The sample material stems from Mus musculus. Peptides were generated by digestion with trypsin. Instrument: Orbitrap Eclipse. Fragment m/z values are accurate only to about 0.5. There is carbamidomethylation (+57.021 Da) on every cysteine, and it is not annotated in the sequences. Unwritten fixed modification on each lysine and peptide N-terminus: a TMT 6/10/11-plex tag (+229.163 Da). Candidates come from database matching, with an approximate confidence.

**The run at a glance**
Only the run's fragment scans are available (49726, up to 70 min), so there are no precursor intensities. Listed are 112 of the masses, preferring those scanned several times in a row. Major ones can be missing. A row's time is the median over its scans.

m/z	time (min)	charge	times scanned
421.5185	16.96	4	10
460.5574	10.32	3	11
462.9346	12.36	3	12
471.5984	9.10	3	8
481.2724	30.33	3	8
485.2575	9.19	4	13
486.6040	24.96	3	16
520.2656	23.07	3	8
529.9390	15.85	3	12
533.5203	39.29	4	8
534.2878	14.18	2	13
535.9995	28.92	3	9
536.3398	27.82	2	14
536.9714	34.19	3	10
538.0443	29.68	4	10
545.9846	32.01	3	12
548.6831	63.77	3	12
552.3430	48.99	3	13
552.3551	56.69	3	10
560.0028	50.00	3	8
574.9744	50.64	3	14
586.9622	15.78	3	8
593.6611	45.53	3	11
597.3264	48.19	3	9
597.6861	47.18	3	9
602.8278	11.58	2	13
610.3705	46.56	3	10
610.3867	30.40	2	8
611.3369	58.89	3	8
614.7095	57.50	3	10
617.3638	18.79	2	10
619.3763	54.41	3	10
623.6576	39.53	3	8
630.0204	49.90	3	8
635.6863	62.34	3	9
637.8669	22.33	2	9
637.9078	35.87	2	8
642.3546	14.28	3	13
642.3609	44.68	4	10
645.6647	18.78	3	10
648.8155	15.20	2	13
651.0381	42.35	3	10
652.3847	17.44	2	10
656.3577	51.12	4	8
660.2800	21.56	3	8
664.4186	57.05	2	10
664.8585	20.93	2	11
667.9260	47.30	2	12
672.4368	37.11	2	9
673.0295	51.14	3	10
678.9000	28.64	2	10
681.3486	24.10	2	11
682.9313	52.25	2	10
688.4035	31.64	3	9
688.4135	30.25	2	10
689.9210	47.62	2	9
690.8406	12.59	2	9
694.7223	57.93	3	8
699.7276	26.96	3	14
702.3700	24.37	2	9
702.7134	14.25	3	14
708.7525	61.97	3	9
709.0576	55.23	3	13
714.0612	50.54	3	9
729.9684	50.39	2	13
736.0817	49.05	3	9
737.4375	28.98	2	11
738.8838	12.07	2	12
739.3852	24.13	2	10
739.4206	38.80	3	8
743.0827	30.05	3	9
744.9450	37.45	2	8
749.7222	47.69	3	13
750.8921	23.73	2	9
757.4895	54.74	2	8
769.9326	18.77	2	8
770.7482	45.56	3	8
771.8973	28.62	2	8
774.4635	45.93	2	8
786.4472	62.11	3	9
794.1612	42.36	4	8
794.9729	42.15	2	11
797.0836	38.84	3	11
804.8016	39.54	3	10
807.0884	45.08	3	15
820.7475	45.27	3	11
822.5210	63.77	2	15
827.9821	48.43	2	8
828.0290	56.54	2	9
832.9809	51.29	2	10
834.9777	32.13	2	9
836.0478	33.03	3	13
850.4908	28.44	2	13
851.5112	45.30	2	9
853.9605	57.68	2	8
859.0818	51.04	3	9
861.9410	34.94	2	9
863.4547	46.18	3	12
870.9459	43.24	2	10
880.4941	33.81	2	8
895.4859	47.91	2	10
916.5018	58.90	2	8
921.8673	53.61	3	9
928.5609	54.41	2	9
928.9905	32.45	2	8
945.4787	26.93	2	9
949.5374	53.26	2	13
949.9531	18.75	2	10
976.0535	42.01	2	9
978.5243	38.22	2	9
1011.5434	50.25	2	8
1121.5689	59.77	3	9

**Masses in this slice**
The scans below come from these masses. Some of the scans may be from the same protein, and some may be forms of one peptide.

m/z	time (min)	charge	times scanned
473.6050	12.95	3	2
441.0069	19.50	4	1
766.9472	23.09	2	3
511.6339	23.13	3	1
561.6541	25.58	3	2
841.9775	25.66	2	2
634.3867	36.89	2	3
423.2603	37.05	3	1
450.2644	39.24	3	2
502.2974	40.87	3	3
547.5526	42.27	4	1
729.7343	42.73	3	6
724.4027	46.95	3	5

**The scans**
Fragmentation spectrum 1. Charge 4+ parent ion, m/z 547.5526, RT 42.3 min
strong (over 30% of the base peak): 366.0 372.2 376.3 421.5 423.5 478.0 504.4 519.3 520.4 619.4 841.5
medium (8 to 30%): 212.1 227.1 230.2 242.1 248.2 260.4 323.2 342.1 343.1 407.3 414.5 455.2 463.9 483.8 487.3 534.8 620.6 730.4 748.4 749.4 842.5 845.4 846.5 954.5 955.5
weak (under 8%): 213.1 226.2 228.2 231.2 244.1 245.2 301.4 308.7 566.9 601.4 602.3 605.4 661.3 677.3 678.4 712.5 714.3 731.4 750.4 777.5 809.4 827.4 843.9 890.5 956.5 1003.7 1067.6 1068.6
Ranking:
* AAM[+15.9949]PPQIIQFPEDQK, secure, 99%
Identified fragments:
| m/z | ion |
|---|---|
| 301.4 | b1 |
| 372.2 | b2 |
| 376.3 | y1 |
| 423.5 | y5²⁺ |
| 478.0 | b7²⁺ |
| 487.3 | y2-NH3 |
| 504.4 | y2 |
| 519.3 | b3 |
| 520.4 | b3+i |
| 534.8 | b8²⁺ |
| 601.4 | y3-H2O |
| 619.4 | y3 |
| 730.4 | y4-H2O |
| 748.4 | y4 |
| 749.4 | y4+i |
| 777.5 | y11-H2O²⁺ |
| 841.5 | b6 |
| 845.4 | y5 |
| 846.5 | y5+i |
| 954.5 | b7 |
| 955.5 | b7+i |
| 1067.6 | b8 |
| 1068.6 | b8+i |

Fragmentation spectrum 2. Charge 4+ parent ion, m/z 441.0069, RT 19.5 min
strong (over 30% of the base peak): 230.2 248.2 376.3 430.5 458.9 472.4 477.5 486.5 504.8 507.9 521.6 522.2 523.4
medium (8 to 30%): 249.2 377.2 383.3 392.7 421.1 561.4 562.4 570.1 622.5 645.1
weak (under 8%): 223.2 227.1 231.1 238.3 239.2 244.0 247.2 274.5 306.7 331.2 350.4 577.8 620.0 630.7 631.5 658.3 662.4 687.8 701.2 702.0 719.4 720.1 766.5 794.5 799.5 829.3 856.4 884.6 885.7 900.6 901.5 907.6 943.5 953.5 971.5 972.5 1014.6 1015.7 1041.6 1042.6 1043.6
Ranking:
* RPESQGSAPVFK, secure, 99%
Identified fragments:
| m/z | ion |
|---|---|
| 306.7 | b3²⁺ |
| 350.4 | b4²⁺ |
| 376.3 | y1 |
| 377.2 | y1+i |
| 477.5 | b7-H2O²⁺ |
| 486.5 | b7²⁺ |
| 521.6 | b8²⁺ |
| 523.4 | y2 |
| 561.4 | b9-H2O²⁺ |
| 570.1 | b9²⁺ |
| 620.0 | b10²⁺ |
| 622.5 | y3 |
| 719.4 | y4 |
| 799.5 | a5 |
| 884.6 | b6 |
| 953.5 | b7-H2O |
| 971.5 | b7 |
| 972.5 | b7+i |
| 1042.6 | b8 |
| 1043.6 | b8+i |

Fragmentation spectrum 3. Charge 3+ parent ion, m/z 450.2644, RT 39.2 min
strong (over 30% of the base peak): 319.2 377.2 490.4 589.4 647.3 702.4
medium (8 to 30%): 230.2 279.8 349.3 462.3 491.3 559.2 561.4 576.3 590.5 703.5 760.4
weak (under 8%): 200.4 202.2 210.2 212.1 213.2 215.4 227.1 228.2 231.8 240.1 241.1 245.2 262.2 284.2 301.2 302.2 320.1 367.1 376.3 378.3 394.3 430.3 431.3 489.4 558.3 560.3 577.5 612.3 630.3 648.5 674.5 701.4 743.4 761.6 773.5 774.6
Ranking:
* FIVLAQEGSR, secure, 99%
Identified fragments:
| m/z | ion |
|---|---|
| 245.2 | y2-NH3 |
| 262.2 | y2 |
| 279.8 | y5-H2O²⁺ |
| 301.2 | y3-H2O |
| 319.2 | y3 |
| 349.3 | a1 |
| 377.2 | b1 |
| 462.3 | a2 |
| 490.4 | b2 |
| 491.3 | b2+i |
| 558.3 | y5-H2O |
| 559.2 | y5-NH3 |
| 560.3 | y5-NH3+i |
| 561.4 | a3 |
| 576.3 | y5 |
| 577.5 | y5+i |
| 589.4 | b3 |
| 590.5 | b3+i |
| 630.3 | y6-NH3 |
| 647.3 | y6 |
| 674.5 | a4 |
| 702.4 | b4 |
| 703.5 | b4+i |
| 760.4 | y7 |
| 761.6 | y7+i |
| 773.5 | b5 |
| 774.6 | b5+i |

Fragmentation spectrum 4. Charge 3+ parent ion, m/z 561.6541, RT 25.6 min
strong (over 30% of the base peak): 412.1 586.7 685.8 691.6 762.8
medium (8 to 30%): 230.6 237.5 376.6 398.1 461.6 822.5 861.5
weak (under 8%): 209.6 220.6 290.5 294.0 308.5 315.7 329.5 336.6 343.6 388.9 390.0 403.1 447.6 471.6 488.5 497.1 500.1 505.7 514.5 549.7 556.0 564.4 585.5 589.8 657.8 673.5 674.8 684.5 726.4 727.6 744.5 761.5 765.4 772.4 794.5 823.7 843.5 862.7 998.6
Ranking:
* LQDVHVAEGEK, secure, 99%
Identified fragments:
| m/z | ion |
|---|---|
| 315.7 | a1 |
| 343.6 | b1 |
| 376.6 | y1 |
| 412.1 | b5²⁺ |
| 461.6 | b6²⁺ |
| 471.6 | b2 |
| 497.1 | b7²⁺ |
| 500.1 | y7²⁺ |
| 505.7 | y2 |
| 586.7 | b3 |
| 657.8 | a4 |
| 685.8 | b4 |
| 691.6 | y4 |
| 762.8 | y5 |

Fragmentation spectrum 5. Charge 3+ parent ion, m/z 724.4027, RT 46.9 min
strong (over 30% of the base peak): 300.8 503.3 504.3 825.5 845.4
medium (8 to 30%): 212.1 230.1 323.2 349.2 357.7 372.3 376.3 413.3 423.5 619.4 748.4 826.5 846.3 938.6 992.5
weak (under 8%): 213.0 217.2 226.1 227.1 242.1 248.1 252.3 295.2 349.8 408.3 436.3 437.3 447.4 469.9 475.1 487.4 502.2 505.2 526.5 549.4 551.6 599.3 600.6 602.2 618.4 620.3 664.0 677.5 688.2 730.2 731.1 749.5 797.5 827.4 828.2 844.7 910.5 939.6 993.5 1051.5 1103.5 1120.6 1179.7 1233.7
Against scan 1, this peptide measures about 16.00 Da lighter. Shared peaks include that scan's b2, y1, y2, y3, y4, y5 and y5²⁺. Shifted by that mass, divided by the ion's charge: that scan's b3 to 503.3, b7 to 938.6, b7²⁺ to 469.9, b8 to 1051.5, b8²⁺ to 526.5.
Ranking:
* AAMPPQIIQFPEDQK, secure, 99%
Identified fragments:
| m/z | ion |
|---|---|
| 300.8 | b4²⁺ |
| 349.2 | b5²⁺ |
| 372.3 | b2 |
| 376.3 | y1 |
| 413.3 | b6²⁺ |
| 423.5 | y5²⁺ |
| 469.9 | b7²⁺ |
| 487.4 | y2-NH3 |
| 503.3 | b3 |
| 504.3 | y2 |
| 505.2 | y2+i |
| 526.5 | b8²⁺ |
| 619.4 | y3 |
| 620.3 | y3+i |
| 664.0 | b10²⁺ |
| 748.4 | y4 |
| 749.5 | y4+i |
| 825.5 | b6 or b13-H2O²⁺ |
| 845.4 | y5 |
| 846.3 | y5+i |
| 938.6 | b7 |
| 939.6 | b7+i |
| 992.5 | y6 |
| 993.5 | y6+i |
| 1051.5 | b8 |
| 1103.5 | y7-NH3 |
| 1120.6 | y7 |
| 1179.7 | b9 |
| 1233.7 | y8 |

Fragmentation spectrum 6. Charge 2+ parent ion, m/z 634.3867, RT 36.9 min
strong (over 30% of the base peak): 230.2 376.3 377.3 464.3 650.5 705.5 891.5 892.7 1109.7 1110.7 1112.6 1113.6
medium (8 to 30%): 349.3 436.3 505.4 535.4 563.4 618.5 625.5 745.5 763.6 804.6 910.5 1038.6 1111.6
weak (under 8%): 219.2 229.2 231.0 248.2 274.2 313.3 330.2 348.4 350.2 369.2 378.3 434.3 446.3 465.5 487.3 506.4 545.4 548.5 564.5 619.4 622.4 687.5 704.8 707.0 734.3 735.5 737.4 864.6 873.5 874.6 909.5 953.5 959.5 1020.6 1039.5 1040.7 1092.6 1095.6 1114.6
Ranking:
* FSVSIEK, secure, 99%
Identified fragments:
| m/z | ion |
|---|---|
| 349.3 | a1 |
| 376.3 | y1 |
| 377.3 | b1 |
| 378.3 | b1+i |
| 436.3 | a2 |
| 464.3 | b2 |
| 465.5 | b2+i |
| 487.3 | y2-H2O |
| 505.4 | y2 |
| 506.4 | y2+i |
| 535.4 | a3 |
| 545.4 | b3-H2O |
| 563.4 | b3 |
| 564.5 | b3+i |
| 618.5 | y3 |
| 619.4 | y3+i |
| 622.4 | a4 |
| 625.5 | precursor-H2O²⁺ |
| 650.5 | b4 |
| 687.5 | y4-H2O |
| 705.5 | y4 |
| 735.5 | a5 |
| 745.5 | b5-H2O |
| 763.6 | b5 |
| 804.6 | y5 |
| 864.6 | a6 |
| 873.5 | y6-H2O |
| 891.5 | y6 |

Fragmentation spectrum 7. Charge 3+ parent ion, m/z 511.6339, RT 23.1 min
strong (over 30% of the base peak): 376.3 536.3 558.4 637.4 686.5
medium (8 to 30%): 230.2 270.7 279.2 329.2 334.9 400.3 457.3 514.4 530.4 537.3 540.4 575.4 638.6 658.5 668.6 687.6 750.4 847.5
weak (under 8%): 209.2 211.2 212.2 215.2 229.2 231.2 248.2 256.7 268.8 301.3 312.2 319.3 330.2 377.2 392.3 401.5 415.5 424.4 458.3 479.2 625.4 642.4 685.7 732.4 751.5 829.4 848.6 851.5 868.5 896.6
Ranking:
* VAGTQPITCK, secure, 99%
Identified fragments:
| m/z | ion |
|---|---|
| 268.8 | y2²⁺ |
| 301.3 | a1 |
| 319.3 | y3²⁺ |
| 329.2 | b1 |
| 334.9 | b5-H2O²⁺ |
| 376.3 | y1 |
| 377.2 | y1+i |
| 400.3 | b2 |
| 401.5 | b2+i |
| 415.5 | y5-H2O²⁺ |
| 424.4 | y5²⁺ |
| 457.3 | b3 |
| 458.3 | b3+i |
| 530.4 | a4 or y7-NH3²⁺ |
| 536.3 | y2 |
| 537.3 | y2+i |
| 540.4 | b4-H2O |
| 558.4 | b4 |
| 637.4 | y3 |
| 638.6 | y3+i |
| 686.5 | b5 |
| 687.6 | b5+i |
| 750.4 | y4 |
| 751.5 | y4+i |
| 847.5 | y5 |
| 848.6 | y5+i |
| 896.6 | b7 |

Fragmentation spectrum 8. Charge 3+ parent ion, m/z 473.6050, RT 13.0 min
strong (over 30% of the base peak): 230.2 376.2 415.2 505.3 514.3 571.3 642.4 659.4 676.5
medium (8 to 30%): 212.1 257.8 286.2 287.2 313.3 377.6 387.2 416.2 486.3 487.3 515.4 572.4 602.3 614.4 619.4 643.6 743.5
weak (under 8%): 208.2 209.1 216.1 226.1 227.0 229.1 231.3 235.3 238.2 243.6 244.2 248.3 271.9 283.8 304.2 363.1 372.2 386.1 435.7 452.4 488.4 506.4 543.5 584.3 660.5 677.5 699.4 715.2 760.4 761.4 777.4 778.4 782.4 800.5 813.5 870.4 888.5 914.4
Ranking:
* GQVGATGNEK, secure, 99%
Identified fragments:
| m/z | ion |
|---|---|
| 257.8 | b3²⁺ |
| 286.2 | b4²⁺ |
| 372.2 | b6²⁺ |
| 376.2 | y1 |
| 387.2 | a2 |
| 415.2 | b2 |
| 416.2 | b2+i |
| 486.3 | a3 |
| 505.3 | y2 |
| 506.4 | y2+i |
| 514.3 | b3 |
| 515.4 | b3+i |
| 571.3 | b4 |
| 572.4 | b4+i |
| 602.3 | y3-NH3 |
| 619.4 | y3 |
| 642.4 | b5 |
| 643.6 | b5+i |
| 659.4 | y4-NH3 |
| 660.5 | y4-NH3+i |
| 676.5 | y4 |
| 677.5 | y4+i |
| 743.5 | b6 |
| 760.4 | y5-NH3 |
| 761.4 | y5-NH3+i |
| 777.4 | y5 |
| 778.4 | y5+i |
| 800.5 | b7 |

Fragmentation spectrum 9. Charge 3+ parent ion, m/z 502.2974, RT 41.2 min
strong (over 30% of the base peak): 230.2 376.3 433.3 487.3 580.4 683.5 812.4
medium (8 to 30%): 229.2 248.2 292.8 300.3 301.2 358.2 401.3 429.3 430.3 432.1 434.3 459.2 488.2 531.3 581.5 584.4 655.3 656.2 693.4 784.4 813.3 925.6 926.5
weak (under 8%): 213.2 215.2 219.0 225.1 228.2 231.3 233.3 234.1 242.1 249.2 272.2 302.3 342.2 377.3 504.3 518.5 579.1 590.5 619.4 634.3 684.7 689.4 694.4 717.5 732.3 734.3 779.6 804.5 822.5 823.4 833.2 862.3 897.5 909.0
Ranking:
* AGEPVELFGK, secure, 99%
Identified fragments:
| m/z | ion |
|---|---|
| 292.8 | b4²⁺ |
| 301.2 | b1 |
| 342.2 | b5²⁺ |
| 358.2 | b2 or y1-H2O |
| 376.3 | y1 |
| 377.3 | y1+i |
| 433.3 | y2 |
| 434.3 | y2+i |
| 459.2 | a3 |
| 487.3 | b3 |
| 488.2 | b3+i |
| 580.4 | y3 |
| 581.5 | y3+i |
| 584.4 | b4 |
| 683.5 | b5 |
| 693.4 | y4 |
| 694.4 | y4+i |
| 804.5 | y5-H2O |
| 812.4 | b6 |
| 813.3 | b6+i |
| 822.5 | y5 |
| 823.4 | y5+i |
| 925.6 | b7 |

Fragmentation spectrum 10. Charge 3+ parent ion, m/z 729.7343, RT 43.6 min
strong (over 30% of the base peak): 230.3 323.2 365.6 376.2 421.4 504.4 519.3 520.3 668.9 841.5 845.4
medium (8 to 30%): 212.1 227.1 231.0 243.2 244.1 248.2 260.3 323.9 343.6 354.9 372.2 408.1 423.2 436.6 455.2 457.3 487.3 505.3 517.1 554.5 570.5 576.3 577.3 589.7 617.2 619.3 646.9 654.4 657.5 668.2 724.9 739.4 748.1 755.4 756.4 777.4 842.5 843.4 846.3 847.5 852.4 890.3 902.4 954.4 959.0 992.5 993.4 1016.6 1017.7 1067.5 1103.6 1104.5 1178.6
Same neutral mass as scan 1, in a different charge state. Shared peaks include scan 1's b6, b7, b8, y1, y2, y3, y5 and y5²⁺.
Ranking:
* AAM[+15.9949]PPQIIQFPEDQK, secure, 99%
Identified fragments:
| m/z | ion |
|---|---|
| 372.2 | b2 |
| 376.2 | y1 |
| 421.4 | b6²⁺ |
| 423.2 | y5²⁺ |
| 504.4 | y2 |
| 519.3 | b3 |
| 520.3 | b3+i |
| 619.3 | y3 |
| 841.5 | b6 |
| 845.4 | y5 |
| 846.3 | y5+i |
| 954.4 | b7 |
| 992.5 | y6 |
| 993.4 | y6+i |
| 1067.5 | b8 |

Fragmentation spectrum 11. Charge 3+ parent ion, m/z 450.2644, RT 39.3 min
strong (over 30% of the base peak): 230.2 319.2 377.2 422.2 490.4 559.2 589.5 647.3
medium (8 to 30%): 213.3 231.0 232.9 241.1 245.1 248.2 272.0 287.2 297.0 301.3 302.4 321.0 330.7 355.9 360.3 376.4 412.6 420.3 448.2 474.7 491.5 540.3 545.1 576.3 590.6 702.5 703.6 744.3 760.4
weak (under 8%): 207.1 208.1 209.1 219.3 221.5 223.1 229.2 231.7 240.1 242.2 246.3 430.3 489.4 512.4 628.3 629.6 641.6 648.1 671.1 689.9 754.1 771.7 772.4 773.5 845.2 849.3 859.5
The same precursor as scan 3 and at about the same time. Shared peaks include that scan's b2, b3, b4, b5, y3, y5, y6 and y7.
Ranking:
* FIVLAQEGSR, secure, 99%
Identified fragments:
| m/z | ion |
|---|---|
| 319.2 | y3 |
| 377.2 | b1 |
| 448.2 | y4 |
| 490.4 | b2 |
| 491.5 | b2+i |
| 576.3 | y5 |
| 589.5 | b3 |
| 590.6 | b3+i |
| 647.3 | y6 |
| 702.5 | b4 |
| 703.6 | b4+i |
| 760.4 | y7 |
| 773.5 | b5 |
| 859.5 | y8 |

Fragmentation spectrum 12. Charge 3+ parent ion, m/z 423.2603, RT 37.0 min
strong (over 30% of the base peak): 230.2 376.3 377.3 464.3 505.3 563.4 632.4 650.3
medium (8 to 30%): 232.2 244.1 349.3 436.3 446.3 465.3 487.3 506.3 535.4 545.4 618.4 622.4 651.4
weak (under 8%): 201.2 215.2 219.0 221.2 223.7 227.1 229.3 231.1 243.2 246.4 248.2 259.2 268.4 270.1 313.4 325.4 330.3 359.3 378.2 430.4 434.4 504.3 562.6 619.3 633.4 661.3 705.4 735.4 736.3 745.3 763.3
The same neutral mass as scan 6, at another charge and at about the same time. Shared peaks include that scan's b2, b3, b4, y1, y2, y3 and y4.
Ranking:
* FSVSIEK, secure, 99%
Identified fragments:
| m/z | ion |
|---|---|
| 349.3 | a1 |
| 359.3 | y1-NH3 |
| 376.3 | y1 |
| 436.3 | a2 |
| 446.3 | y6²⁺ or b2-H2O |
| 464.3 | b2 |
| 465.3 | b2+i |
| 487.3 | y2-H2O |
| 505.3 | y2 |
| 506.3 | y2+i |
| 535.4 | a3 |
| 545.4 | b3-H2O |
| 563.4 | b3 |
| 618.4 | y3 |
| 619.3 | y3+i |
| 632.4 | b4-H2O |
| 633.4 | b4-H2O+i |
| 650.3 | b4 |
| 651.4 | b4+i |
| 705.4 | y4 |

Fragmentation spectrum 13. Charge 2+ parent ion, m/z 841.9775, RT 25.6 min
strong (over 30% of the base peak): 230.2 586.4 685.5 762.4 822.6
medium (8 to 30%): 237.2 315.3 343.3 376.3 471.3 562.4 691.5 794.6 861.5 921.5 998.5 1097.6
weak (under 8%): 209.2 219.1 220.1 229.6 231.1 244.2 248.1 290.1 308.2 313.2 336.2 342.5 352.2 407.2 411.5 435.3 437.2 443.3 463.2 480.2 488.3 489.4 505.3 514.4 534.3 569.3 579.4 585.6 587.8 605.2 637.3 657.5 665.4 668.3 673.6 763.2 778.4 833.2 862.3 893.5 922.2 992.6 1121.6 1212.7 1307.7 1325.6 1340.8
Same neutral mass as scan 4, in a different charge state and at about the same time. The peaks in common include that scan's b1, b2, b3, b4, y1, y2, y4 and y5.
Ranking:
* LQDVHVAEGEK, secure, 99%
Identified fragments:
| m/z | ion |
|---|---|
| 315.3 | a1 |
| 343.3 | b1 |
| 376.3 | y1 |
| 443.3 | a2 |
| 471.3 | b2 |
| 488.3 | y2-NH3 |
| 505.3 | y2 |
| 562.4 | y3 |
| 586.4 | b3 |
| 657.5 | a4 |
| 668.3 | b4-NH3 |
| 685.5 | b4 |
| 691.5 | y4 |
| 762.4 | y5 |
| 763.2 | y5+i |
| 794.6 | a5 |
| 822.6 | b5 |
| 833.2 | precursor-H2O²⁺ |
| 861.5 | y6 |
| 862.3 | y6+i |
| 893.5 | a6 |
| 921.5 | b6 |
| 992.6 | b7 |
| 998.5 | y7 |
| 1097.6 | y8 |
| 1121.6 | b8 |
| 1212.7 | y9 |
| 1307.7 | b10 |
| 1340.8 | y10 |

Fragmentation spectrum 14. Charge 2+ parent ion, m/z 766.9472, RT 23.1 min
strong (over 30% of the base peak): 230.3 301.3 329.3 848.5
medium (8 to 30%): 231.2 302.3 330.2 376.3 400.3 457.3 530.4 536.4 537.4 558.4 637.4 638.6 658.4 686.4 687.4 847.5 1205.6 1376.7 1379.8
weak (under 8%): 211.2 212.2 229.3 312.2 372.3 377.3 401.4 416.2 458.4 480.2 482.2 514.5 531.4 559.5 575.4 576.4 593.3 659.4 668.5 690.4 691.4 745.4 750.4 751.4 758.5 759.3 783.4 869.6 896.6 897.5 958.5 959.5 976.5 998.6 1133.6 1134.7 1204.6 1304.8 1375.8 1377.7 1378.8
Same neutral mass as scan 7, in a different charge state and at about the same time. Shared peaks include that scan's b4, b5, b7, y1, y2, y3, y4 and y5.
Ranking:
* VAGTQPITCK, secure, 99%
Identified fragments:
| m/z | ion |
|---|---|
| 301.3 | a1 |
| 329.3 | b1 |
| 372.3 | a2 |
| 376.3 | y1 |
| 377.3 | y1+i |
| 400.3 | b2 |
| 401.4 | b2+i |
| 457.3 | b3 |
| 458.4 | b3+i |
| 530.4 | a4 |
| 536.4 | y2 |
| 558.4 | b4 |
| 559.5 | b4+i |
| 637.4 | y3 |
| 658.4 | a5 |
| 668.5 | b5-H2O |
| 686.4 | b5 |
| 750.4 | y4 |
| 783.4 | b6 |
| 847.5 | y5 |
| 896.6 | b7 |
| 958.5 | y6-NH3 |
| 1133.6 | y8 |
| 1204.6 | y9 |

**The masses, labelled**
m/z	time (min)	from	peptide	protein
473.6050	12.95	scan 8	GQVGATGNEK	Mylk
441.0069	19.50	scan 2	RPESQGSAPVFK	Mylk
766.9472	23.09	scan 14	VAGTQPITCK	Mylk
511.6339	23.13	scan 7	VAGTQPITCK	Mylk
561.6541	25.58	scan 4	LQDVHVAEGEK	Mylk
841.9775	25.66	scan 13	LQDVHVAEGEK	Mylk
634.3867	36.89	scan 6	FSVSIEK	Mylk
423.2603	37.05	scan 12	FSVSIEK	Mylk
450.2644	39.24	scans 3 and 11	FIVLAQEGSR	Mylk
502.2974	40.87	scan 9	AGEPVELFGK	Mylk
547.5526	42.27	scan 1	AAM[+15.9949]PPQIIQFPEDQK	Mylk
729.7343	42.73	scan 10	AAM[+15.9949]PPQIIQFPEDQK	Mylk
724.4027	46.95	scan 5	AAMPPQIIQFPEDQK	Mylk

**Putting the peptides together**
- Scans 1, 2, 3, 4, 5, 6, 7, 8, 9, 10, 11, 12, 13 and 14: 8 peptides of Myosin light chain kinase, smooth muscle (Mylk, Q6PDN3). These scans cover residues 1102-1123, 1126-1136, 1165-1181, 1256-1270 and 1273-1292 of its 1941 residues.